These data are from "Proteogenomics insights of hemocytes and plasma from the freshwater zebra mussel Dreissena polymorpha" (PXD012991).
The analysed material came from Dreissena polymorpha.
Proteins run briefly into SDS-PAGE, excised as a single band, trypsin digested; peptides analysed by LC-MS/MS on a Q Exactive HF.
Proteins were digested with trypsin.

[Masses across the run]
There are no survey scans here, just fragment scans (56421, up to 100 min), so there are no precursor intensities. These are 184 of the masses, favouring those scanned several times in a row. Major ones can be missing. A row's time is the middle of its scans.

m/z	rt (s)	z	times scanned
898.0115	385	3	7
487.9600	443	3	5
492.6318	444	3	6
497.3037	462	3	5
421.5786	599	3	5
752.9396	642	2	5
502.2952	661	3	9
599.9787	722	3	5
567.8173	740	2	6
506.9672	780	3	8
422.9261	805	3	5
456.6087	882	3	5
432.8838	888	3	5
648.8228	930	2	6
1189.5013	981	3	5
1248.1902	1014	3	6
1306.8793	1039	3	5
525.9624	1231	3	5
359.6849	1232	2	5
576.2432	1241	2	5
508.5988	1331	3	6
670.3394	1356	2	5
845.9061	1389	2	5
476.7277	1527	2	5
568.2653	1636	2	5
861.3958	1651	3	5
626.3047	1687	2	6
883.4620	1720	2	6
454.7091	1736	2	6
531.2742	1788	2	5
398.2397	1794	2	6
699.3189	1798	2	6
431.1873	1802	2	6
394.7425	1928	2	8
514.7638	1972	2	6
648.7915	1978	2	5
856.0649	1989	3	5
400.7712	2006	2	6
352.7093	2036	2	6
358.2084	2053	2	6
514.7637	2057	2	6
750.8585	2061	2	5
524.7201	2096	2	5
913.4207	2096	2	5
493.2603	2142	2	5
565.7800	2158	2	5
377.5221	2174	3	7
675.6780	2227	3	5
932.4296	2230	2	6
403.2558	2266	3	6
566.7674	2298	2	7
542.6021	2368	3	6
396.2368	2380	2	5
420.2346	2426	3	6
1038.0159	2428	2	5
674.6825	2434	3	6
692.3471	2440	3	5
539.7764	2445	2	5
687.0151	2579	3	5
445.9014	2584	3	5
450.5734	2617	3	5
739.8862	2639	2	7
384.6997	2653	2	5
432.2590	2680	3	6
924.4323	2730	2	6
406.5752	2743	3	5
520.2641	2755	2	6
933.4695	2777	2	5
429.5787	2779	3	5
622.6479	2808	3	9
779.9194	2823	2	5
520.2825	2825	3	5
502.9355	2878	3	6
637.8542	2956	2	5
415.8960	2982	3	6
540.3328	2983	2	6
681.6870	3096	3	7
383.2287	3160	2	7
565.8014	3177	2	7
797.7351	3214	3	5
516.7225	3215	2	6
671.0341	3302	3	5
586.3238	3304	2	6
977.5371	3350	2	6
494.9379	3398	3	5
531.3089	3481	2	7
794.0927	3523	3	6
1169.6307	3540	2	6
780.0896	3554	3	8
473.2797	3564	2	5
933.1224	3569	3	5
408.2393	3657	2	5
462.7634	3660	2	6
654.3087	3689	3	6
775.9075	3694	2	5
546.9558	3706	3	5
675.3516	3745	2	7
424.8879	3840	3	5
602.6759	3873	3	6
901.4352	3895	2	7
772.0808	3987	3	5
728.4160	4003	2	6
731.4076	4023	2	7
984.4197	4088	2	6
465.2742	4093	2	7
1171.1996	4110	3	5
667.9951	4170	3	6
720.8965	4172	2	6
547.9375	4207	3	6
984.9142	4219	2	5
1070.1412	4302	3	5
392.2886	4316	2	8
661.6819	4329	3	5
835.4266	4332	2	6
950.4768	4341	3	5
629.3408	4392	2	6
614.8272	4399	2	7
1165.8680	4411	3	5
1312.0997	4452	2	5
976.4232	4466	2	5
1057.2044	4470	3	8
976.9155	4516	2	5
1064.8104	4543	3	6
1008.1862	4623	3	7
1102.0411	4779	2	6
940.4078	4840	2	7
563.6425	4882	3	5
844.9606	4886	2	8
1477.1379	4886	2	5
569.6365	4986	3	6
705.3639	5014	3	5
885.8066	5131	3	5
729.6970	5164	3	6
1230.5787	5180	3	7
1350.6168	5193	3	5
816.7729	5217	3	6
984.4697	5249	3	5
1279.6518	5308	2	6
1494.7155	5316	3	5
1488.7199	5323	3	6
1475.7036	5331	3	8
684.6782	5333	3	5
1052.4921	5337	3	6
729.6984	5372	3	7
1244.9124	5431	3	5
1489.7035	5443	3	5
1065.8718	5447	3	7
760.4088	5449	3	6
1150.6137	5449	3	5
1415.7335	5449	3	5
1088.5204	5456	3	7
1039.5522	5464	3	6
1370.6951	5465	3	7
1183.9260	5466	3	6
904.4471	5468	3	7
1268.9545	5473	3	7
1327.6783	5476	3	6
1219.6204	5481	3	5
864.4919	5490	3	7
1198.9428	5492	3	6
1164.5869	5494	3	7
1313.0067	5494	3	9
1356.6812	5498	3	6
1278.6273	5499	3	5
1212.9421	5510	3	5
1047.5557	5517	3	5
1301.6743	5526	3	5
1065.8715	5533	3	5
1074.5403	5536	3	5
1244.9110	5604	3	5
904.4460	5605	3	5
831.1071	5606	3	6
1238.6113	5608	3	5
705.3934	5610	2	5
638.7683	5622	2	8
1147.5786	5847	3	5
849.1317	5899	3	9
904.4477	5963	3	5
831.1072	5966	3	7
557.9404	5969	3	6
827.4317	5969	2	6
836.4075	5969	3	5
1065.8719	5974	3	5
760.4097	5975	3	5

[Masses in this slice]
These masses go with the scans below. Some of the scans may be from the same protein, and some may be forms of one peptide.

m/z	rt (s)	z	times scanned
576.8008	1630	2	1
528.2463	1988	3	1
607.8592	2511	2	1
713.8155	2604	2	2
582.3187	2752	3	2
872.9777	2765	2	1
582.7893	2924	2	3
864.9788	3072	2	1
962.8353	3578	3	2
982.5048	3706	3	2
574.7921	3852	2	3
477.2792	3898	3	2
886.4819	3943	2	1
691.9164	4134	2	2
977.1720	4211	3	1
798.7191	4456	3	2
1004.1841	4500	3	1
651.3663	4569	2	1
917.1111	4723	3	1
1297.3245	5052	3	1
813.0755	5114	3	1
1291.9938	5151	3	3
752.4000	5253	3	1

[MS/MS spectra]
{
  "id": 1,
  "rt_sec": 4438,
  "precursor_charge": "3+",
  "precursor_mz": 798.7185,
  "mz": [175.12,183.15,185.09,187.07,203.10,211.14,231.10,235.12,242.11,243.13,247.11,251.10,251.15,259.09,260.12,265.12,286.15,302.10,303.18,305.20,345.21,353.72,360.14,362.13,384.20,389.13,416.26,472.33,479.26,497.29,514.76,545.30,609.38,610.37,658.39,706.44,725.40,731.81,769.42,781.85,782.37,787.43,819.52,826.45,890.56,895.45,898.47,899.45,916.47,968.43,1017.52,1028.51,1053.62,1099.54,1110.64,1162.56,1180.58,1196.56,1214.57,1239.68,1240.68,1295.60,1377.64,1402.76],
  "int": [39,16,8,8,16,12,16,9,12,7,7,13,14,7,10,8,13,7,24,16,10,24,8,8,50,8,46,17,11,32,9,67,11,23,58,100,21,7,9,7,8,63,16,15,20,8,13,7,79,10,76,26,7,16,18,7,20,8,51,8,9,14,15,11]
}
Leading candidate: FVHLLDTSDADYTEELELQR - almost certain
Source protein: Ras GTPase-activating-like protein IQGAP1 (DPMN_106592, A0A9D4K591)
Labelled peaks:
* 916.47 = y7
* 1017.52 = y8
* 545.30 = y4
* 787.43 = y6
* 658.39 = y5
* 1214.57 = b11
* 384.20 = b3
* 416.26 = y3
* 175.12 = y1
* 497.29 = b4
* 1028.51 = b9
* 303.18 = y2
* 610.37 = b5
* 725.40 = b6
* 1180.58 = y9
* 203.10 = internal TE-CO
* 1099.54 = b10
* 231.10 = internal TE
* 826.45 = b7
* 1377.64 = b12
* 1295.60 = y10
* 251.15 = internal HL
* 286.15 = y2-NH3
* 898.47 = y7-H2O
* 479.26 = internal HLLD
* 769.42 = y6-H2O
* 514.76 = b9^2
* 265.12 = internal YT
* 1196.56 = b11-H2O
* 187.07 = internal DA
* 360.14 = internal TEE
* 389.13 = internal SDAD
* 899.45 = y7-NH3
* 259.09 = internal EE
* 247.11 = internal YT-H2O
* 302.10 = internal DAD
* 243.13 = internal EL

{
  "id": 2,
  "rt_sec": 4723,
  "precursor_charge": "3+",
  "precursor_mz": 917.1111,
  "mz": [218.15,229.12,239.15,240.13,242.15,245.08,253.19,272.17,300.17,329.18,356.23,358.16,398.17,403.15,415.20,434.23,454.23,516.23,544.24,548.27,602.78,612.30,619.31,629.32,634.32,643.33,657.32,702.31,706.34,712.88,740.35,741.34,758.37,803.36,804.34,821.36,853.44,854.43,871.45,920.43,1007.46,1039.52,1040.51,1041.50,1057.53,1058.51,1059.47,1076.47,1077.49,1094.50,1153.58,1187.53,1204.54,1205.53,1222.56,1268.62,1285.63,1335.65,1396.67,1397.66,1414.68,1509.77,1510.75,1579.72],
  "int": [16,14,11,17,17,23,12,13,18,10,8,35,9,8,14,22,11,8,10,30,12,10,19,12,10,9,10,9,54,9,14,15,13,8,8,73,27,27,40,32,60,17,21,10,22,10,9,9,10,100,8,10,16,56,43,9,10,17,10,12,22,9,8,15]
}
Leading candidate: QKVDSAELWLDEIQSSVDSANSEAK - almost certain
Source protein: Ras GTPase-activating-like protein IQGAP1 (DPMN_106592, A0A9D4K591)
Labelled peaks:
* 1094.50 = y11
* 821.36 = y8
* 1007.46 = y10
* 1205.53 = y12-NH3
* 706.34 = y7
* 1222.56 = y12
* 871.45 = b8
* 358.16 = internal LDE
* 920.43 = y9
* 548.27 = y5
* 854.43 = b8-NH3
* 853.44 = b8-H2O
* 245.08 = internal DE
* 1057.53 = b9
* 1414.68 = b12
* 434.23 = y4
* 1040.51 = b9-NH3
* 619.31 = y6
* 300.17 = internal LW
* 1335.65 = y13
* 242.15 = internal IQ
* 240.13 = b2-NH3
* 1039.52 = b9-H2O
* 218.15 = y2
* 1204.54 = y12-H2O
* 1579.72 = y15
* 741.34 = b7-NH3
* 229.12 = internal LD
* 415.20 = internal WLD
* 740.35 = b7-H2O
* 758.37 = b7
* 272.17 = internal LW-CO
* 1397.66 = b12-NH3
* 602.78 = y12-H2O^2
* 629.32 = b6
* 454.23 = b4-NH3
* 239.15 = b2-H2O
* 329.18 = y3-H2O
* 1396.67 = b12-H2O
* 1285.63 = b11
* 612.30 = b6-NH3
* 544.24 = internal WLDE
* 634.32 = b11-H2O^2
* 643.33 = b11^2
* 1076.47 = y11-H2O
* 1509.77 = b13-H2O
* 1268.62 = b11-NH3
* 1153.58 = b10-NH3
* 1510.75 = b13-NH3
* 804.34 = y8-NH3
* 403.15 = internal DSAE
* 803.36 = y8-H2O
* 356.23 = b3

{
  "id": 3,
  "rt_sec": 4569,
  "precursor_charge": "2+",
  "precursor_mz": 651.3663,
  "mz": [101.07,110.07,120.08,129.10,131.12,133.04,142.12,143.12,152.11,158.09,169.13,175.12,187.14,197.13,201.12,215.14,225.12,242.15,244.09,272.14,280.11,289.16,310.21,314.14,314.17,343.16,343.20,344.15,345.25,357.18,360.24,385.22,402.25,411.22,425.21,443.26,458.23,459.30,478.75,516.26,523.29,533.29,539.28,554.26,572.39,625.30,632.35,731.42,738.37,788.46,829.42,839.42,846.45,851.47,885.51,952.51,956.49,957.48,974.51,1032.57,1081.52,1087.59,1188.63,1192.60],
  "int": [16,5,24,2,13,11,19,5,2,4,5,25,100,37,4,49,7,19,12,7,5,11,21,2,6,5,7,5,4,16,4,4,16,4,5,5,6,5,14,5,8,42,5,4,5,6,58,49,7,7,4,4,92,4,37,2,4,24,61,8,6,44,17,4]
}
Leading candidate: ITLQDVVMLNR - almost certain
Source protein: Ras GTPase-activating-like protein IQGAP1 (DPMN_106592, A0A9D4K591)
Labelled peaks:
* 187.14 = a2
* 846.45 = y7
* 974.51 = y8
* 632.35 = y5
* 215.14 = b2
* 731.42 = y6
* 1087.59 = y9
* 533.29 = y4
* 197.13 = b2-H2O
* 175.12 = y1
* 957.48 = y8-NH3
* 310.21 = b3-H2O
* 242.15 = internal LQ
* 1188.63 = y10
* 101.07 = Q immonium
* 402.25 = y3
* 357.18 = internal LQD
* 478.75 = y8-H2O^2
* 244.09 = internal QD
* 289.16 = y2
* 272.14 = y2-NH3
* 314.17 = internal DVV
* 458.23 = internal TLQD
* 343.16 = internal QDV
* 516.26 = y4-NH3
* 956.49 = y8-H2O
* 829.42 = y7-NH3
* 385.22 = y3-NH3
* 158.09 = y1-NH3

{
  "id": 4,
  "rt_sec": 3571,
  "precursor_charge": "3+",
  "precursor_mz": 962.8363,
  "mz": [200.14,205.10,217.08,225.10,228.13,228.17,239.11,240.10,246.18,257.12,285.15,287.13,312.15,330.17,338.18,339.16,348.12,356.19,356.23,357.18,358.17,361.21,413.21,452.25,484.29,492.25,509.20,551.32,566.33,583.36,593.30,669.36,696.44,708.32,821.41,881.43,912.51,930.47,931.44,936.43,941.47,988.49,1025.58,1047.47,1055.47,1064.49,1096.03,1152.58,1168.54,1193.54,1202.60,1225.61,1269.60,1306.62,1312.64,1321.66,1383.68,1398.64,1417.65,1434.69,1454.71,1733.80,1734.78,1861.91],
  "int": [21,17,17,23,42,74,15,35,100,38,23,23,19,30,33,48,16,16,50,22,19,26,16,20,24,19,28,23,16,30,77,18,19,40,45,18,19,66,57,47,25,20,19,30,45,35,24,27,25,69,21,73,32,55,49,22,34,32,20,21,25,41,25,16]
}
Leading candidate: VKQQVISEIKGNQQLEQDLDTMDVK - almost certain
Source protein: Ras GTPase-activating-like protein IQGAP1 (DPMN_106592, A0A9D4K591)
Labelled peaks:
* 246.18 = y2
* 593.30 = y5
* 228.17 = b2
* 1193.54 = y10
* 931.44 = y16^2
* 1306.62 = y11
* 356.23 = b3
* 1312.64 = b23-NH3^2
* 936.43 = y8
* 821.41 = y7
* 228.13 = internal QV
* 1733.80 = y15
* 708.32 = y6
* 257.12 = internal QQ
* 1064.49 = y9
* 1047.47 = y9-NH3
* 330.17 = internal ISE
* 583.36 = b5
* 1152.58 = y20^2
* 361.21 = y3
* 484.29 = b4
* 1096.03 = y19^2
* 1321.66 = y23-NH3^2
* 357.18 = internal QDL
* 1434.69 = y12
* 200.14 = internal QV-CO
* 1417.65 = y12-NH3
* 696.44 = b6
* 312.15 = internal ISE-H2O
* 492.25 = y4
* 912.51 = b8
* 217.08 = internal SE
* 566.33 = b5-NH3
* 1861.91 = y16
* 348.12 = internal DTM

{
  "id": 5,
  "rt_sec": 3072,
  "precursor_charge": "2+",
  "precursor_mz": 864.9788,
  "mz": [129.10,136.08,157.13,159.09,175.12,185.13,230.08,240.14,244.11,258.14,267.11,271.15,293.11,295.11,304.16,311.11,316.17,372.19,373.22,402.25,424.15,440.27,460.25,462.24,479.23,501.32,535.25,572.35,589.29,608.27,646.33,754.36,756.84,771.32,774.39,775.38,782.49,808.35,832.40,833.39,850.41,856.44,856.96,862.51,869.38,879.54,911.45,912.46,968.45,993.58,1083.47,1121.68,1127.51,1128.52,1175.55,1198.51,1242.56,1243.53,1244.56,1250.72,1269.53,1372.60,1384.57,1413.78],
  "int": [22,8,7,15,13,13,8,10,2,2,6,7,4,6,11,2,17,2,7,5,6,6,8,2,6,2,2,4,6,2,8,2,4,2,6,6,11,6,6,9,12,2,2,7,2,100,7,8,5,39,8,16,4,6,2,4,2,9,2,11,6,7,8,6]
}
Leading candidate: ALMYEKNPPLAVVQR - almost certain
Source protein: Ras GTPase-activating-like protein IQGAP1 (DPMN_106592, A0A9D4K591)
Labelled peaks:
* 879.54 = y8
* 993.58 = y9
* 316.17 = b3
* 1121.68 = y10
* 175.12 = y1
* 185.13 = b2
* 850.41 = b7
* 1250.72 = y11
* 782.49 = y7
* 240.14 = internal EK-H2O
* 833.39 = b7-NH3
* 136.08 = Y immonium
* 157.13 = a2
* 862.51 = y8-NH3
* 424.15 = internal MYE
* 295.11 = internal MY
* 832.40 = b7-H2O
* 1413.78 = y12
* 267.11 = internal MY-CO
* 479.23 = b4
* 440.27 = y8^2
* 402.25 = y3
* 293.11 = internal YE
* 572.35 = y5
* 608.27 = b5
* 501.32 = y4
* 535.25 = internal YEKN
* 258.14 = internal EK
* 372.19 = internal EKN
Apparently also in the isolation window: IGWEDSEHQWSPTR/2 at m/z 864.39, with y3 373.22, y4 460.25, y5 646.33, y6 774.39, y7 911.45, y9 1127.51, y10 1242.56

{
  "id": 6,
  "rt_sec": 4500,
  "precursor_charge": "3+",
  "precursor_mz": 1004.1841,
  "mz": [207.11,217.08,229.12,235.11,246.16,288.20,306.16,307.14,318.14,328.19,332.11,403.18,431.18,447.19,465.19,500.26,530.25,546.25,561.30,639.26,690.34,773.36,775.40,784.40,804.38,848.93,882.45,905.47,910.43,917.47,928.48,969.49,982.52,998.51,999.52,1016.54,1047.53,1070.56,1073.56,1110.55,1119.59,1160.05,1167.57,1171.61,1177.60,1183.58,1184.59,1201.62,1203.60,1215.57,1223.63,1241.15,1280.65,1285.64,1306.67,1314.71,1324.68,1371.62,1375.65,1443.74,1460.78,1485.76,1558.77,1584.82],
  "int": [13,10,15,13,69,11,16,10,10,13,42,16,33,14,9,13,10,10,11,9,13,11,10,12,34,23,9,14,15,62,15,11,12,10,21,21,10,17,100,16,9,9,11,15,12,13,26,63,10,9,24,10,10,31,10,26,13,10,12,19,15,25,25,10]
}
Leading candidate: TDDVVKDHSLLTKDEIQGVLNEVTDAR - almost certain
Source protein: Ras GTPase-activating-like protein IQGAP1 (DPMN_106592, A0A9D4K591)
Labelled peaks:
* 1073.56 = y10
* 246.16 = y2
* 1201.62 = y11
* 917.47 = y8
* 332.11 = b3
* 804.38 = y7
* 431.18 = b4
* 1314.71 = y12
* 1184.59 = y11-NH3
* 1558.77 = y14
* 1223.63 = b11
* 848.93 = b15^2
* 999.52 = y9-NH3
* 1016.54 = y9
* 1443.74 = y13
* 1110.55 = b10
* 403.18 = a4
* 910.43 = b8
* 229.12 = internal EV
* 905.47 = b16^2
* 500.26 = y9-NH3^2
* 690.34 = y6
* 1324.68 = b12
* 784.40 = b14^2
* 561.30 = y5
* 773.36 = b7
* 969.49 = b17^2
* 1306.67 = b12-H2O
* 775.40 = b14-H2O^2
* 217.08 = b2
* 998.51 = prec-NH3^3
* 530.25 = b5
* 1047.53 = b19^2
* 1241.15 = y22^2
* 1119.59 = y20^2

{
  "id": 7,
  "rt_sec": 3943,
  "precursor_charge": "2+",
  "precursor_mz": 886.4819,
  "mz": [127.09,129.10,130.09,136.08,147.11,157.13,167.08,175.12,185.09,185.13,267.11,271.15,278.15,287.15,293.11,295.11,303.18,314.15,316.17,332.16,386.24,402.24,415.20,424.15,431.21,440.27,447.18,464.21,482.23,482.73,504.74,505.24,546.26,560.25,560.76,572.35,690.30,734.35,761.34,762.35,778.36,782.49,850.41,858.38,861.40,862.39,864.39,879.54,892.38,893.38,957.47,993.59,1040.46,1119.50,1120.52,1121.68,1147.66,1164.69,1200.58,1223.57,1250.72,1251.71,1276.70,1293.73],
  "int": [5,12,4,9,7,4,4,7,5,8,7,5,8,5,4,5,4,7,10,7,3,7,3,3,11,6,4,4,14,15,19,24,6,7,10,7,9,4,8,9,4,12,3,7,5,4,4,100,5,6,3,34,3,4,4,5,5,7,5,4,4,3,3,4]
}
Compared with scan 5, this peptide measures about 43.01 Da heavier. The peaks in common include that scan's b3, y1, y3, y5, y7, y8, y8^2 and y9. Moved by the same mass: scan 5's y10 to 1164.69, y11 to 1293.73.
Leading candidate: ALMYEK(carb)NPPLAVVQR - highly likely
Source protein: Ras GTPase-activating-like protein IQGAP1 (DPMN_106592, A0A9D4K591)
Labelled peaks:
* 879.54 = y8
* 993.59 = y9
* 782.49 = y7
* 316.17 = b3
* 136.08 = Y immonium
* 762.35 = b6-NH3
* 185.13 = b2
* 1164.69 = y10
* 175.12 = y1
* 402.24 = y3
* 572.35 = y5
* 267.11 = internal MY-CO
* 440.27 = y8^2
* 1147.66 = y10-NH3
* 295.11 = internal MY
* 303.18 = y2
* 157.13 = a2
* 293.11 = internal YE
* 464.21 = internal YEK(carb)
* 1293.73 = y11
* 424.15 = internal MYE
* 1276.70 = y11-NH3
* 415.20 = internal EK(carb)N

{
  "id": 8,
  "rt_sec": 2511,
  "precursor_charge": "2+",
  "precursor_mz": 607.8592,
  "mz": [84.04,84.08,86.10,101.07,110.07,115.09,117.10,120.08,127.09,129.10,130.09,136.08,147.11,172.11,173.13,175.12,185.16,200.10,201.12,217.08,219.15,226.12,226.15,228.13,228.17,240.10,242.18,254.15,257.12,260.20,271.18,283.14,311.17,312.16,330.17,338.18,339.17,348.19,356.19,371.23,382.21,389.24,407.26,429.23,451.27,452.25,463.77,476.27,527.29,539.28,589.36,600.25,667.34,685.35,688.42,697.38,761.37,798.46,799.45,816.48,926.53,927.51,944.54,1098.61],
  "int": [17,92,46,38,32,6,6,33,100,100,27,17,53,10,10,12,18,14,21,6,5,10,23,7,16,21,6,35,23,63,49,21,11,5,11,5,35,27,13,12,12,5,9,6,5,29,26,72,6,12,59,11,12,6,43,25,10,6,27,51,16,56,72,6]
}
Leading candidate: VK(carb)QQVISEIK - highly likely
Source protein: Ras GTPase-activating-like protein IQGAP1 (DPMN_106592, A0A9D4K591)
Labelled peaks:
* 129.10 = y1-H2O
* 84.08 = K-NH3 immonium
* 476.27 = y4
* 944.54 = y8
* 260.20 = y2
* 589.36 = y5
* 927.51 = y8-NH3
* 147.11 = y1
* 816.48 = y7
* 271.18 = b2
* 86.10 = L/I immonium
* 688.42 = y6
* 101.07 = Q immonium
* 254.15 = b2-NH3
* 130.09 = y1-NH3
* 799.45 = y7-NH3
* 463.77 = y8-H2O^2
* 257.12 = internal QQ
* 201.12 = internal IS
* 84.04 = E-H2O immonium
* 926.53 = y8-H2O
* 356.19 = internal QQV
* 382.21 = b3-NH3
* 371.23 = y3-H2O
* 330.17 = internal ISE
* 173.13 = internal IS-CO
* 228.13 = internal QV
* 217.08 = internal SE
* 1098.61 = y9-NH3
* 429.23 = internal VISE
* 527.29 = b4
* 242.18 = y2-H2O
* 312.16 = internal ISE-H2O
* 389.24 = y3

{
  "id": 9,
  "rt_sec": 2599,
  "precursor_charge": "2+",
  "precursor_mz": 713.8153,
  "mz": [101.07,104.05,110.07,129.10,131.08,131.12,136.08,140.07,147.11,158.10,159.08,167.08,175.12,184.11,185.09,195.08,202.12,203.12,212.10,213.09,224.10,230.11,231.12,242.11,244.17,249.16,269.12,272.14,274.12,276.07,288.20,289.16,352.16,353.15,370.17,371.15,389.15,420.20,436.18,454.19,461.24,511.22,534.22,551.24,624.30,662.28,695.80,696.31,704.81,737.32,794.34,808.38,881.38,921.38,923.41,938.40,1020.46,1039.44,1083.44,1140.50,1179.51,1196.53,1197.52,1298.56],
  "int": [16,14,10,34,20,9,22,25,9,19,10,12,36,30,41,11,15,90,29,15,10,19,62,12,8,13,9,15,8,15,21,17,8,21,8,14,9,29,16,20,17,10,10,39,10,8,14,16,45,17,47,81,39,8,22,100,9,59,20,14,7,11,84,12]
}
Leading candidate: QTGTTGSGWMMNR - almost certain
Source protein: Ras GTPase-activating-like protein IQGAP1 (DPMN_106592, A0A9D4K591)
Labelled peaks:
* 938.40 = y8
* 1197.52 = y11
* 1039.44 = y9
* 794.34 = y6
* 704.81 = prec-H2O^2
* 881.38 = y7
* 551.24 = y4
* 175.12 = y1
* 420.20 = y3
* 212.10 = b2-H2O
* 131.08 = internal TG-CO
* 230.11 = b2
* 737.32 = y5
* 289.16 = y2
* 101.07 = a1
* 272.14 = y2-NH3
* 202.12 = a2
* 213.09 = b2-NH3
* 104.05 = M immonium
* 371.15 = b4-NH3
* 1140.50 = y10
* 1298.56 = y12
* 511.22 = y9-H2O^2
* 534.22 = y4-NH3
* 159.08 = internal TG
* 269.12 = b3-H2O
* 370.17 = b4-H2O
* 1179.51 = y11-H2O

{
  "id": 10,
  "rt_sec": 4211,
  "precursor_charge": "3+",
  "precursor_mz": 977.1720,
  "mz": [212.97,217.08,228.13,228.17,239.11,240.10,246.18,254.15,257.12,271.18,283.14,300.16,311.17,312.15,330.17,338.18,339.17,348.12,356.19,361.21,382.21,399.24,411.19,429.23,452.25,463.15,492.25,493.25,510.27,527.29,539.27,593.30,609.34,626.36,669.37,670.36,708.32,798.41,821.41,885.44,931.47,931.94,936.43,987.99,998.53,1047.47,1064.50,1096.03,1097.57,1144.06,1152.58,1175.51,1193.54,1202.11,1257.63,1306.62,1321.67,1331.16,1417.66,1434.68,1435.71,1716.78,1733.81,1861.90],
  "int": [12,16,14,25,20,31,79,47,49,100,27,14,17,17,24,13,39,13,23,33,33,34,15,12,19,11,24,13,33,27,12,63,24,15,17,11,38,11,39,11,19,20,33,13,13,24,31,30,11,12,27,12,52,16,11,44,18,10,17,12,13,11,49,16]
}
Relative to scan 4, this peptide measures about 43.01 Da heavier. The peaks in common include scan 4's y9, y10, y11, y12, y15, y16, y19^2 and y20^2. Moved by the same mass: that scan's b2 to 271.18, b3 to 399.24, b4 to 527.29, b5 to 626.36.
Leading candidate: VK(carb)QQVISEIKGNQQLEQDLDTMDVK - highly likely
Source protein: Ras GTPase-activating-like protein IQGAP1 (DPMN_106592, A0A9D4K591)
Labelled peaks:
* 271.18 = b2
* 246.18 = y2
* 593.30 = y5
* 1193.54 = y10
* 257.12 = internal QQ
* 1733.81 = y15
* 254.15 = b2-NH3
* 1306.62 = y11
* 821.41 = y7
* 708.32 = y6
* 399.24 = b3
* 510.27 = b4-NH3
* 361.21 = y3
* 936.43 = y8
* 382.21 = b3-NH3
* 1064.50 = y9
* 1096.03 = y19^2
* 1152.58 = y20^2
* 527.29 = b4
* 228.17 = y2-H2O
* 330.17 = internal ISE
* 492.25 = y4
* 609.34 = b5-NH3
* 1047.47 = y9-NH3
* 312.15 = internal ISE-H2O
* 1417.66 = y12-NH3
* 1861.90 = y16
* 217.08 = internal SE
* 1202.11 = y21^2
* 626.36 = b5
* 228.13 = internal QV
* 987.99 = y17^2
* 348.12 = internal DTM
* 1144.06 = y20-NH3^2
* 429.23 = internal VISE
* 1175.51 = y10-H2O
* 1434.68 = y12
* 1257.63 = y22-NH3^2
* 1716.78 = y15-NH3
* 463.15 = internal DTMD

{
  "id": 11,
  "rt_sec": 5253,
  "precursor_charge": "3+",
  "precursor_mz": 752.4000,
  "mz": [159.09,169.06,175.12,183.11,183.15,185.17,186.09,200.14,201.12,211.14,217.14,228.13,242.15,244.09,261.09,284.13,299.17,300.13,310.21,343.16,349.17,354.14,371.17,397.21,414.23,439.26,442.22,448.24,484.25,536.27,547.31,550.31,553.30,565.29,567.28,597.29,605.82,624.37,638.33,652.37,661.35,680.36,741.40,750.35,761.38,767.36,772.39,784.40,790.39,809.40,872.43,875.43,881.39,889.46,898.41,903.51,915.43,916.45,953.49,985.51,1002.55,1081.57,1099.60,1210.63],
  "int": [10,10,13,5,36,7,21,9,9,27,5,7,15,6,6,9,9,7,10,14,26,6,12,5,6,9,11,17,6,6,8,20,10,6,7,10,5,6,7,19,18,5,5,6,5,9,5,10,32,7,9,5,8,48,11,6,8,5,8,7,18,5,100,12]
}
Leading candidate: GQNALK(carb)EMLQPLVENVVSDK - highly likely
Source protein: Ras GTPase-activating-like protein IQGAP1 (DPMN_106592, A0A9D4K591)
Labelled peaks:
* 1099.60 = y10
* 889.46 = y8
* 183.15 = internal PL-CO
* 790.39 = y7
* 211.14 = internal PL
* 349.17 = y3
* 186.09 = b2
* 550.31 = y10^2
* 652.37 = internal PLVENV
* 1002.55 = y9
* 661.35 = y6
* 448.24 = y4
* 242.15 = internal LQ
* 343.16 = internal VEN
* 1210.63 = y11-NH3
* 371.17 = b4
* 898.41 = b8-NH3
* 310.21 = internal PLV
* 553.30 = internal PLVEN
* 169.06 = b2-NH3
* 784.40 = b7
* 439.26 = internal PLVE
* 767.36 = b7-NH3
* 299.17 = internal NAL
* 872.43 = y8-NH3
* 547.31 = y5
* 915.43 = b8
* 300.13 = b3
* 985.51 = y9-NH3
* 638.33 = b6-NH3
* 261.09 = internal EM
* 414.23 = internal LK(carb)E
* 354.14 = b4-NH3
* 484.25 = b5
* 244.09 = internal EN
* 772.39 = y7-H2O
* 605.82 = y11-NH3^2

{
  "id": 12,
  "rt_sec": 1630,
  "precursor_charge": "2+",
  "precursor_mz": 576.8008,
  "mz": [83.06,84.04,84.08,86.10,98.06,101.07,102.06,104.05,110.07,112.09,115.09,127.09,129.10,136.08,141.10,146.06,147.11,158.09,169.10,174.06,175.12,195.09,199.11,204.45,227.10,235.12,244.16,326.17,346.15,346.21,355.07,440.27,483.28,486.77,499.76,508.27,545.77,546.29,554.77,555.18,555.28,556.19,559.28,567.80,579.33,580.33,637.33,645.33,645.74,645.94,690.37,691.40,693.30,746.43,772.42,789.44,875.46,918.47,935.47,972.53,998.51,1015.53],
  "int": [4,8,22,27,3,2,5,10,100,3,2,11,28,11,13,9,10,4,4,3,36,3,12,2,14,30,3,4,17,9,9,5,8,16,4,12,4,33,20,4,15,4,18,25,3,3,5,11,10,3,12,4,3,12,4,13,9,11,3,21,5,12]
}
Leading candidate: HPEVC(cam)AK(carb)LR - highly likely
Source protein: Ras GTPase-activating-like protein IQGAP1 (DPMN_106592, A0A9D4K591)
Labelled peaks:
* 110.07 = H immonium
* 175.12 = y1
* 235.12 = b2
* 86.10 = L/I immonium
* 567.80 = prec-H2O^2
* 346.15 = b3-H2O
* 227.10 = internal PE
* 789.44 = y6
* 199.11 = internal PE-CO
* 1015.53 = y8
* 508.27 = y8^2
* 690.37 = y5
* 918.47 = y7
* 84.04 = E-H2O immonium
* 102.06 = E immonium
* 998.51 = y8-NH3
* 158.09 = y1-NH3
* 499.76 = y8-NH3^2
* 772.42 = y6-NH3
* 326.17 = internal PEV
* 112.09 = R-NH3 immonium

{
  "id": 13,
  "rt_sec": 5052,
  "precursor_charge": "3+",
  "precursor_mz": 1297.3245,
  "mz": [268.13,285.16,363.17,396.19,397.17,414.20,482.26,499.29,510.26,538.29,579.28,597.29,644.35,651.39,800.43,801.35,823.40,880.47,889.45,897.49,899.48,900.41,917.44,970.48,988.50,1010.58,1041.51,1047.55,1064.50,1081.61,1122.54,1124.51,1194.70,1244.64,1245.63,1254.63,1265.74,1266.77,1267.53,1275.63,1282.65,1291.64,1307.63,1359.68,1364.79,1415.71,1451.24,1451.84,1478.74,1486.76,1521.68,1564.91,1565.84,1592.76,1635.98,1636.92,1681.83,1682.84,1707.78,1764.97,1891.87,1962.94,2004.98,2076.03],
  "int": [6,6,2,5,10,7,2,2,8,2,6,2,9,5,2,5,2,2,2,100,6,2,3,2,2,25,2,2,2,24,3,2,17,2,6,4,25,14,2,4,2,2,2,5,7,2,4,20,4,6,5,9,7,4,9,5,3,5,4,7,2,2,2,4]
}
Leading candidate: QGVELSM(ox)GVAAINDAVDADDHEALSVALALPGVGAQNVR with an M+1 precursor - almost certain
Source protein: Ras GTPase-activating-like protein IQGAP1 (DPMN_106592, A0A9D4K591)
Labelled peaks:
* 897.49 = y9
* 1010.58 = y10
* 1265.74 = y13
* 1081.61 = y11
* 1451.84 = y15
* 1194.70 = y12
* 397.17 = b4-NH3
* 1635.98 = y17
* 1564.91 = y16
* 644.35 = y6
* 510.26 = b5-NH3
* 1364.79 = y14
* 414.20 = b4
* 1764.97 = y18
* 285.16 = b3
* 268.13 = b3-NH3
* 1486.76 = y30^2
* 801.35 = b8-NH3
* 396.19 = b4-H2O
* 1451.24 = y29^2
* 917.44 = b9
* 1681.83 = y34^2
* 1415.71 = y28^2
* 880.47 = y9-NH3
* 800.43 = y8
* 1244.64 = y25^2
* 900.41 = b9-NH3
* 597.29 = b6-NH3
* 1041.51 = b11-H2O
* 889.45 = a9
* 970.48 = b10-H2O

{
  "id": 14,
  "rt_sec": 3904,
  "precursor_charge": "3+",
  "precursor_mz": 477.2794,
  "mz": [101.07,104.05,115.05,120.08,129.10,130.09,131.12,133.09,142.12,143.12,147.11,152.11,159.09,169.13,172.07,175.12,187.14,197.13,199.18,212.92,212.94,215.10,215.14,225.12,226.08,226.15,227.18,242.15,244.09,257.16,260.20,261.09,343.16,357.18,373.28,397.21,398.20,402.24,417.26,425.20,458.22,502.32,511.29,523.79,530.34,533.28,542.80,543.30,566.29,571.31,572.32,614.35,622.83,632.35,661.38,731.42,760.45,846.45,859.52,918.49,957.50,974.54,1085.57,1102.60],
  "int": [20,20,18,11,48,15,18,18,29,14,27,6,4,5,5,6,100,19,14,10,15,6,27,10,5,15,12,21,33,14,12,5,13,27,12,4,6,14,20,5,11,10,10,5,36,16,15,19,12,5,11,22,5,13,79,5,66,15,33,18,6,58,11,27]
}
Relative to scan 3, the neutral mass is about 128.10 Da heavier. Recurring here: scan 3's b2. Moved by the same mass: scan 3's y2 to 417.26 (y3 here), y3 to 530.34 (y4 here), y4 to 661.38 (y5 here), y5 to 760.45 (y6 here), y6 to 859.52 (y7 here).
Leading candidate: ITLQDVVMLNRK - almost certain
Source protein: Ras GTPase-activating-like protein IQGAP1 (DPMN_106592, A0A9D4K591)
Labelled peaks:
* 187.14 = a2
* 661.38 = y5
* 760.45 = y6
* 974.54 = y8
* 129.10 = y1-H2O
* 530.34 = y4
* 859.52 = y7
* 244.09 = internal QD
* 215.14 = b2
* 357.18 = internal LQD
* 147.11 = y1
* 1102.60 = y9
* 242.15 = internal LQ
* 101.07 = Q immonium
* 104.05 = M immonium
* 417.26 = y3
* 543.30 = y9-NH3^2
* 197.13 = b2-H2O
* 542.80 = y9-H2O^2
* 130.09 = y1-NH3
* 257.16 = y4-NH3^2
* 343.16 = internal QDV
* 1085.57 = y9-NH3
* 458.22 = internal TLQD
* 215.10 = internal DV
* 571.31 = b5

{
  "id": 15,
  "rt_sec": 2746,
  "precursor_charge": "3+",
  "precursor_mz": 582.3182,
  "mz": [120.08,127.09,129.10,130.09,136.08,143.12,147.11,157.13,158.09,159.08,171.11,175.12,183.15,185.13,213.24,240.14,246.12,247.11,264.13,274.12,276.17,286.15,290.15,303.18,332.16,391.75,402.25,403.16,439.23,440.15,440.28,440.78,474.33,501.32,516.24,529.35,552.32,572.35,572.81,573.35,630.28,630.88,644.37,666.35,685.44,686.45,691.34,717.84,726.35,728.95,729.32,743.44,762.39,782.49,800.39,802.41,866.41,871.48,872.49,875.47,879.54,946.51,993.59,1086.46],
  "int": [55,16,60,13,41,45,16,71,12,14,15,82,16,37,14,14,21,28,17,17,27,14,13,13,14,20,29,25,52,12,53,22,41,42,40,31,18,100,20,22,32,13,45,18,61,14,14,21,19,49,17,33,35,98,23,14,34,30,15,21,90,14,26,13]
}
Against scan 5, the neutral mass is about 15.99 Da heavier. The peaks in common include that scan's b2, y1, y3, y4, y5, y7, y8 and y9. Shifted by that mass: that scan's b3 to 332.16, b7 to 866.41.
Leading candidate: ALM(ox)YEKNPPLAVVQR - almost certain
Source protein: Ras GTPase-activating-like protein IQGAP1 (DPMN_106592, A0A9D4K591)
Labelled peaks:
* 572.35 = y5
* 782.49 = y7
* 879.54 = y8
* 175.12 = y1
* 157.13 = a2
* 685.44 = y6
* 143.12 = internal AV-CO
* 501.32 = y4
* 136.08 = Y immonium
* 185.13 = b2
* 866.41 = b7
* 402.25 = y3
* 993.59 = y9
* 391.75 = y7^2
* 171.11 = internal AV
* 332.16 = b3
* 802.41 = b7-CH4SO
* 286.15 = y2-NH3
* 303.18 = y2
* 440.15 = internal M(ox)YE
* 158.09 = y1-NH3

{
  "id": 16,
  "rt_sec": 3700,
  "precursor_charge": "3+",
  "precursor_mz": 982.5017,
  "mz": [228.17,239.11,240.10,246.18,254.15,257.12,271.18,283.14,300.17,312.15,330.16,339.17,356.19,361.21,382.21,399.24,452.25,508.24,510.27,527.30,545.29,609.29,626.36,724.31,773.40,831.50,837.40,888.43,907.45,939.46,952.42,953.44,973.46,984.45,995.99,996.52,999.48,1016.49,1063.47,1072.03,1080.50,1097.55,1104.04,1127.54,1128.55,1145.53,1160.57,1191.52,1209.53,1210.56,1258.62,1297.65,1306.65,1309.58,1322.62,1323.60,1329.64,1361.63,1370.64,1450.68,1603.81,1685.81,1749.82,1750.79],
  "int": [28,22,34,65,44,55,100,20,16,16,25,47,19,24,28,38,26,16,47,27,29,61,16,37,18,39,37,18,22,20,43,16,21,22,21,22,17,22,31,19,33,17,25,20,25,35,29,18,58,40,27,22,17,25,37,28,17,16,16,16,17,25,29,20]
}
Relative to scan 10, this peptide measures about 15.99 Da heavier. Recurring here: scan 10's b2, b3, b4, b5, y2 and y3. Moved by the same mass: scan 10's y4 to 508.24, y5 to 609.29, y6 to 724.31, y7 to 837.40, y8 to 952.42.
Leading candidate: VK(carb)QQVISEIKGNQQLEQDLDTM(ox)DVK - highly likely
Source protein: Ras GTPase-activating-like protein IQGAP1 (DPMN_106592, A0A9D4K591)
Labelled peaks:
* 271.18 = b2
* 246.18 = y2
* 609.29 = y5
* 1209.53 = y10
* 257.12 = internal QQ
* 510.27 = b4-NH3
* 254.15 = b2-NH3
* 952.42 = y8
* 399.24 = b3
* 1322.62 = y11
* 837.40 = y7
* 724.31 = y6
* 1145.53 = y10-CH4SO
* 1080.50 = y9
* 1063.47 = y9-NH3
* 1749.82 = y15
* 1160.57 = y20^2
* 545.29 = y5-CH4SO
* 228.17 = y2-H2O
* 382.21 = b3-NH3
* 1258.62 = y11-CH4SO
* 527.30 = b4
* 1685.81 = y15-CH4SO
* 1104.04 = y19^2
* 330.16 = internal ISE
* 361.21 = y3
* 1016.49 = y9-CH4SO
* 907.45 = y16-CH4SO^2
* 995.99 = y17^2
* 939.46 = y16^2
* 1072.03 = y19-CH4SO^2
* 356.19 = internal QQV
* 773.40 = y7-CH4SO
* 1191.52 = y10-H2O
* 888.43 = y8-CH4SO
* 1329.64 = y23-NH3^2
* 312.15 = internal ISE-H2O
* 626.36 = b5
* 1450.68 = y12
* 508.24 = y4
* 300.17 = internal K(carb)Q

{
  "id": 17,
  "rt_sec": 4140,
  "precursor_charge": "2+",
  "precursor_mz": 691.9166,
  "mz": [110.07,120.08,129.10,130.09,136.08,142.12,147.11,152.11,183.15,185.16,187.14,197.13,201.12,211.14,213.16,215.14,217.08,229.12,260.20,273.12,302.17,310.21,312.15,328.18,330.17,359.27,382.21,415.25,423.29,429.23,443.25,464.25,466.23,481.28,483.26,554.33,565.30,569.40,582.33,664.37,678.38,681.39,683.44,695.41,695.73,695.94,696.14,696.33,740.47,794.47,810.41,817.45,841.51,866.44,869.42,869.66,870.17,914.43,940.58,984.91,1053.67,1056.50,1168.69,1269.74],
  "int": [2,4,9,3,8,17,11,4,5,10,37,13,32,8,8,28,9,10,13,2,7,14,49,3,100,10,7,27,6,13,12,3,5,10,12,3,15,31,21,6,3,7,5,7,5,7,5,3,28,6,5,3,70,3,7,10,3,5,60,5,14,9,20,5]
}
Leading candidate: ITDIVTGNPLVIK - almost certain
Source protein: Ras GTPase-activating-like protein IQGAP1 (DPMN_106592, A0A9D4K591)
Labelled peaks:
* 330.17 = b3
* 841.51 = y8
* 940.58 = y9
* 312.15 = b3-H2O
* 187.14 = a2
* 201.12 = internal VT
* 569.40 = y5
* 215.14 = b2
* 740.47 = y7
* 415.25 = a4
* 1168.69 = y11
* 310.21 = internal PLV
* 1053.67 = y10
* 197.13 = b2-H2O
* 429.23 = internal TDIV
* 260.20 = y2
* 443.25 = b4
* 147.11 = y1
* 185.16 = internal IV-CO
* 359.27 = y3
* 229.12 = internal DI
* 217.08 = internal TD
* 129.10 = y1-H2O
* 213.16 = internal IV
* 211.14 = internal PL
* 302.17 = a3
* 382.21 = internal GNPL
* 423.29 = internal PLVI
* 683.44 = y6
* 1269.74 = y12
* 183.15 = internal PL-CO
* 130.09 = y1-NH3
* 328.18 = internal DIV
* 273.12 = internal TGN

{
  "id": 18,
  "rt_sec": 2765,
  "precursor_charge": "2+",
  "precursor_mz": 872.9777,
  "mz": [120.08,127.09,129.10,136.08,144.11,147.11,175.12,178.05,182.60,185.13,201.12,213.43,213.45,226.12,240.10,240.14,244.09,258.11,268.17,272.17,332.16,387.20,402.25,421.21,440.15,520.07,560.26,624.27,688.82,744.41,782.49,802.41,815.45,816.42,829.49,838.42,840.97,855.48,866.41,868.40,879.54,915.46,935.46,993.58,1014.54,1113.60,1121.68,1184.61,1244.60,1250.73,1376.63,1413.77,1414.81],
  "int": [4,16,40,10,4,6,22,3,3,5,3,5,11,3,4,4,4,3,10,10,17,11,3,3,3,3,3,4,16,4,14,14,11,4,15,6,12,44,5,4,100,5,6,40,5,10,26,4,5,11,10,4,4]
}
Same neutral mass as scan 15, at another charge and at about the same time. Recurring here: scan 15's b2, b3, b7, y1, y3, y7, y8 and y9.
Leading candidate: ALM(ox)YEKNPPLAVVQR - almost certain
Source protein: Ras GTPase-activating-like protein IQGAP1 (DPMN_106592, A0A9D4K591)
Labelled peaks:
* 879.54 = y8
* 993.58 = y9
* 1121.68 = y10
* 175.12 = y1
* 332.16 = b3
* 782.49 = y7
* 802.41 = b7-CH4SO
* 840.97 = prec-CH4SO^2
* 1250.73 = y11
* 268.17 = b3-CH4SO
* 136.08 = Y immonium
* 866.41 = b7
* 185.13 = b2
* 1413.77 = y12
* 624.27 = b5
* 440.15 = internal M(ox)YE
* 402.25 = y3
* 421.21 = internal YEK

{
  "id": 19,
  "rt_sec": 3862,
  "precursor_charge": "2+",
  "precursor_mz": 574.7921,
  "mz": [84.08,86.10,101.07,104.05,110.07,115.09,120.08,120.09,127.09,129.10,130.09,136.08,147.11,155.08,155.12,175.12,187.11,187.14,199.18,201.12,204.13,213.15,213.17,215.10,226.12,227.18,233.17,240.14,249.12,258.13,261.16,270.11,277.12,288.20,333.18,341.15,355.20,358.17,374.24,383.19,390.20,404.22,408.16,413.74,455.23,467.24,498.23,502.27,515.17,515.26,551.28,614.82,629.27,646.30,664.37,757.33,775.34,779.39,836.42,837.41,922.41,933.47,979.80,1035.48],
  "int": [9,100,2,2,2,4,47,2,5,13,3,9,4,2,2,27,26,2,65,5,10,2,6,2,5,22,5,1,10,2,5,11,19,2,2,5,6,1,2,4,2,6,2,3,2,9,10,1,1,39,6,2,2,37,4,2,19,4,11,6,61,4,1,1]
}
Leading candidate: LIFEMPQDR - almost certain
Source protein: Ras GTPase-activating-like protein IQGAP1 (DPMN_106592, A0A9D4K591)
Labelled peaks:
* 86.10 = L/I immonium
* 199.18 = a2
* 922.41 = y7
* 120.08 = F immonium
* 515.26 = y4
* 646.30 = y5
* 175.12 = y1
* 227.18 = b2
* 277.12 = internal FE
* 775.34 = y6
* 249.12 = y4-H2O^2
* 498.23 = y4-NH3
* 233.17 = internal IF-CO
* 226.12 = internal PQ
* 261.16 = internal IF
* 341.15 = internal PQD
* 374.24 = b3
* 104.05 = M immonium
* 757.33 = y6-H2O
* 408.16 = internal FEM
* 258.13 = y4^2
* 629.27 = y5-NH3
* 101.07 = Q immonium
* 390.20 = internal IFE
* 1035.48 = y8
Apparently also in the isolation window: DVPGDIFAEGK/2 at m/z 574.29, with y1 147.11, y2 204.13, b2 215.10, y3 333.18, y4 404.22, y5 551.28, y6 664.37, y7 779.39, y8 836.42, y9 933.47

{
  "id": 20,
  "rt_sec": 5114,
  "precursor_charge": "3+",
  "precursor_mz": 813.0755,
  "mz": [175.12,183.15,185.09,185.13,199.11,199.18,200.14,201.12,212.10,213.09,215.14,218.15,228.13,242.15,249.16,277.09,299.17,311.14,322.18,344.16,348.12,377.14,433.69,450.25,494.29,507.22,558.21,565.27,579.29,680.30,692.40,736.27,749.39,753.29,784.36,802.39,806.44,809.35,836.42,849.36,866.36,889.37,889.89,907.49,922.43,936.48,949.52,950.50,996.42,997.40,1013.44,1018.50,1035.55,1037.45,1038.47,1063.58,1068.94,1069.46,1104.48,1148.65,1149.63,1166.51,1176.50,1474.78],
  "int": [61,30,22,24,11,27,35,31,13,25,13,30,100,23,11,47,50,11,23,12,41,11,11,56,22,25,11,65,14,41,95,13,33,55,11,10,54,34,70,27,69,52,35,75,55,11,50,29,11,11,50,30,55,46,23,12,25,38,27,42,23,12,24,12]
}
Leading candidate: M(ox)EAYQNLFYLLQTNPTYLAK - almost certain
Source protein: Ras GTPase-activating-like protein IQGAP1 (DPMN_106592, A0A9D4K591)
Labelled peaks:
* 692.40 = y6
* 907.49 = y8
* 866.36 = b7
* 753.29 = b6
* 1035.55 = y9
* 806.44 = y7
* 1013.44 = b8
* 277.09 = b2
* 1148.65 = y10
* 348.12 = b3
* 200.14 = y2-H2O
* 201.12 = y2-NH3
* 1018.50 = y9-NH3
* 218.15 = y2
* 849.36 = b7-NH3
* 213.09 = b2-CH4SO
* 1176.50 = b9
* 494.29 = y4
* 736.27 = b6-NH3
* 344.16 = internal QTN
* 996.42 = b8-NH3

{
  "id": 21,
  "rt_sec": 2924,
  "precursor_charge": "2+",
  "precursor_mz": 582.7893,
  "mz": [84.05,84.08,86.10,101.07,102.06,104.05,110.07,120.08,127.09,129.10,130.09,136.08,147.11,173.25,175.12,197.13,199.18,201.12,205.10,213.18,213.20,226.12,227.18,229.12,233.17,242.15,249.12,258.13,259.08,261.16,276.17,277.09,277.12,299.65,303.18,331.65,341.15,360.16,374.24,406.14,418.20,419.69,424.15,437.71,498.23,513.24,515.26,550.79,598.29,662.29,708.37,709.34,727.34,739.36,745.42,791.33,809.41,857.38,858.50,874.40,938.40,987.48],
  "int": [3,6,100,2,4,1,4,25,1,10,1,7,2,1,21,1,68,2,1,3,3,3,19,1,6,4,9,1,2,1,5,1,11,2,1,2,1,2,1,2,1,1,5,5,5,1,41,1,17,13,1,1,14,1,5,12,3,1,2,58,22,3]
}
Relative to scan 19, the neutral mass is about 15.99 Da heavier. The peaks in common include that scan's b2, b3, y1, y4 and y4^2. Moved by the same mass: that scan's y5 to 662.29, y6 to 791.33, y7 to 938.40.
Leading candidate: LIFEM(ox)PQDR - almost certain
Source protein: Ras GTPase-activating-like protein IQGAP1 (DPMN_106592, A0A9D4K591)
Labelled peaks:
* 86.10 = L/I immonium
* 199.18 = a2
* 874.40 = y7-CH4SO
* 515.26 = y4
* 120.08 = F immonium
* 938.40 = y7
* 175.12 = y1
* 227.18 = b2
* 598.29 = y5-CH4SO
* 727.34 = y6-CH4SO
* 662.29 = y5
* 791.33 = y6
* 277.12 = internal FE
* 249.12 = y4-H2O^2
* 233.17 = internal IF-CO
* 498.23 = y4-NH3
* 424.15 = internal FEM(ox)
* 102.06 = E immonium
* 987.48 = y8-CH4SO
* 226.12 = internal PQ
* 84.05 = E-H2O immonium
* 259.08 = internal EM(ox)-H2O
* 101.07 = Q immonium
* 299.65 = y5-CH4SO^2
* 406.14 = internal FEM(ox)-H2O
* 331.65 = y5^2
* 374.24 = b3
* 550.79 = prec-CH4SO^2
* 277.09 = internal EM(ox)
* 341.15 = internal PQD
* 418.20 = y3
* 261.16 = internal IF
* 258.13 = y4^2
* 104.05 = M immonium

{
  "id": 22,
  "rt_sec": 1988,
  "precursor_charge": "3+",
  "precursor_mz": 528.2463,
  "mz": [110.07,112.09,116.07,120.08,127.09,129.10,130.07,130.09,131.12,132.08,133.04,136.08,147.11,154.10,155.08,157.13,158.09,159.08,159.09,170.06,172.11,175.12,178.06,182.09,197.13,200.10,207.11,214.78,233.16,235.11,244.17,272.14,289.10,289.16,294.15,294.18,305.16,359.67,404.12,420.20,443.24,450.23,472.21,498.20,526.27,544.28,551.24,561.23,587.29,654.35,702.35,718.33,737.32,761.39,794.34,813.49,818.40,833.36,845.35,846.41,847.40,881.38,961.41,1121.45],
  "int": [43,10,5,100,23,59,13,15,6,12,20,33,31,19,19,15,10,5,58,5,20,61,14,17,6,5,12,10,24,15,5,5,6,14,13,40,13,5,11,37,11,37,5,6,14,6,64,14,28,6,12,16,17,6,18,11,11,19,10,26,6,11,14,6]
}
Against scan 9, the neutral mass is about 156.10 Da heavier. Recurring here: that scan's y1, y2, y3, y4, y5, y6 and y7.
Leading candidate: RQTGTTGSGWMMNR - almost certain
Source protein: Ras GTPase-activating-like protein IQGAP1 (DPMN_106592, A0A9D4K591)
Labelled peaks:
* 551.24 = y4
* 175.12 = y1
* 159.09 = W immonium
* 420.20 = y3
* 846.41 = b9
* 794.34 = y6
* 737.32 = y5
* 526.27 = b5-H2O
* 289.16 = y2
* 702.35 = b7
* 443.24 = b4
* 881.38 = y7
* 112.09 = R-NH3 immonium
* 158.09 = y1-NH3
* 544.28 = b5
* 272.14 = y2-NH3

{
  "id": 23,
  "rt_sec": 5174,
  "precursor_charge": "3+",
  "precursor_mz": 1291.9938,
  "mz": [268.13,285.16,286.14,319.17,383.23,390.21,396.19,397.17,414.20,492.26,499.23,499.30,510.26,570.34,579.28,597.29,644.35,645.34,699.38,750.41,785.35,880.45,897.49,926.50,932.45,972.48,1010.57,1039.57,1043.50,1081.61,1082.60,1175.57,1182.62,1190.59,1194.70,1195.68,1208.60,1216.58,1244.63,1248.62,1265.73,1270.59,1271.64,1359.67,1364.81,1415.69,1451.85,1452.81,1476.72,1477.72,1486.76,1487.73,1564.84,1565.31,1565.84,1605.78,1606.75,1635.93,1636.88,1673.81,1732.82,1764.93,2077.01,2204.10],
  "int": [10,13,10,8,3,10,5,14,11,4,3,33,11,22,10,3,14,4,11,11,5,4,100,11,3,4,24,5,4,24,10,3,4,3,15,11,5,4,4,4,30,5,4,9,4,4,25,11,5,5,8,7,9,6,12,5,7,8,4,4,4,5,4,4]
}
Leading candidate: QGVELSMGVAAINDAVDADDHEALSVALALPGVGAQNVR with an M+1 precursor - more likely than not; else QGVELSMGVAAIN(deam)DAVDADDHEALSVALALPGVGAQNVR - less likely
A deamidated peptide is hard to tell from a heavier isotope of the unmodified one.
Source protein: Ras GTPase-activating-like protein IQGAP1 (DPMN_106592, A0A9D4K591)
Labelled peaks for the first candidate:
* 897.49 = y9
* 1265.73 = y13
* 1451.85 = y15
* 1010.57 = y10
* 1081.61 = y11
* 1194.70 = y12
* 397.17 = b4-NH3
* 644.35 = y6
* 285.16 = b3
* 414.20 = b4
* 510.26 = b5-NH3
* 286.14 = internal GVE
* 268.13 = b3-NH3
* 1635.93 = y17
* 1486.76 = y30^2
* 396.19 = b4-H2O
* 785.35 = b8-NH3
* 1673.81 = y34^2
* 880.45 = y9-NH3
* 1364.81 = y14
* 1415.69 = y28^2
* 972.48 = b10
* 1043.50 = b11
* 1244.63 = y25^2
* 597.29 = b6-NH3

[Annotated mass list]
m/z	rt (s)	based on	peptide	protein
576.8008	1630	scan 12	HPEVC(cam)AK(carb)LR	Ras GTPase-activating-like protein IQGAP1 (A0A9D4K591)
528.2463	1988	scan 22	RQTGTTGSGWMMNR	Ras GTPase-activating-like protein IQGAP1 (A0A9D4K591)
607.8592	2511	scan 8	VK(carb)QQVISEIK	Ras GTPase-activating-like protein IQGAP1 (A0A9D4K591)
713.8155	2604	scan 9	QTGTTGSGWMMNR	Ras GTPase-activating-like protein IQGAP1 (A0A9D4K591)
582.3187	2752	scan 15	ALM(ox)YEKNPPLAVVQR	Ras GTPase-activating-like protein IQGAP1 (A0A9D4K591)
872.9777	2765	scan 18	ALM(ox)YEKNPPLAVVQR	Ras GTPase-activating-like protein IQGAP1 (A0A9D4K591)
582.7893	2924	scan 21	LIFEM(ox)PQDR	Ras GTPase-activating-like protein IQGAP1 (A0A9D4K591)
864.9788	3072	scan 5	ALMYEKNPPLAVVQR	Ras GTPase-activating-like protein IQGAP1 (A0A9D4K591)
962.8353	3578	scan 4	VKQQVISEIKGNQQLEQDLDTMDVK	Ras GTPase-activating-like protein IQGAP1 (A0A9D4K591)
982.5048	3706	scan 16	VK(carb)QQVISEIKGNQQLEQDLDTM(ox)DVK	Ras GTPase-activating-like protein IQGAP1 (A0A9D4K591)
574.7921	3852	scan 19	LIFEMPQDR	Ras GTPase-activating-like protein IQGAP1 (A0A9D4K591)
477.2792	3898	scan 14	ITLQDVVMLNRK	Ras GTPase-activating-like protein IQGAP1 (A0A9D4K591)
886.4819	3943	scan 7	ALMYEK(carb)NPPLAVVQR	Ras GTPase-activating-like protein IQGAP1 (A0A9D4K591)
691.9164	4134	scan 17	ITDIVTGNPLVIK	Ras GTPase-activating-like protein IQGAP1 (A0A9D4K591)
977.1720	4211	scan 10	VK(carb)QQVISEIKGNQQLEQDLDTMDVK	Ras GTPase-activating-like protein IQGAP1 (A0A9D4K591)
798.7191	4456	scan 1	FVHLLDTSDADYTEELELQR	Ras GTPase-activating-like protein IQGAP1 (A0A9D4K591)
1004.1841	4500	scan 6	TDDVVKDHSLLTKDEIQGVLNEVTDAR	Ras GTPase-activating-like protein IQGAP1 (A0A9D4K591)
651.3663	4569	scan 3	ITLQDVVMLNR	Ras GTPase-activating-like protein IQGAP1 (A0A9D4K591)
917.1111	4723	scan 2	QKVDSAELWLDEIQSSVDSANSEAK	Ras GTPase-activating-like protein IQGAP1 (A0A9D4K591)
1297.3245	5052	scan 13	QGVELSM(ox)GVAAINDAVDADDHEALSVALALPGVGAQNVR with an M+1 precursor	Ras GTPase-activating-like protein IQGAP1 (A0A9D4K591)
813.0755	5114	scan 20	M(ox)EAYQNLFYLLQTNPTYLAK	Ras GTPase-activating-like protein IQGAP1 (A0A9D4K591)
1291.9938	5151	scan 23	QGVELSMGVAAINDAVDADDHEALSVALALPGVGAQNVR with an M+1 precursor (uncertain)	Ras GTPase-activating-like protein IQGAP1 (A0A9D4K591)
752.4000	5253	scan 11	GQNALK(carb)EMLQPLVENVVSDK	Ras GTPase-activating-like protein IQGAP1 (A0A9D4K591)

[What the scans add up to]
- Scans 1, 2, 3, 4, 5, 6, 7, 8, 9, 10, 11, 12, 13, 14, 15, 16, 17, 18, 19, 20, 21, 22 and 23: 16 peptides of Ras GTPase-activating-like protein IQGAP1 (DPMN_106592, A0A9D4K591). These scans cover residues 716-779, 798-811, 832-858, 979-1038, 1047-1058, 1091-1119, 1163-1175, 1186-1205 and 1246-1254 of its 1609 residues.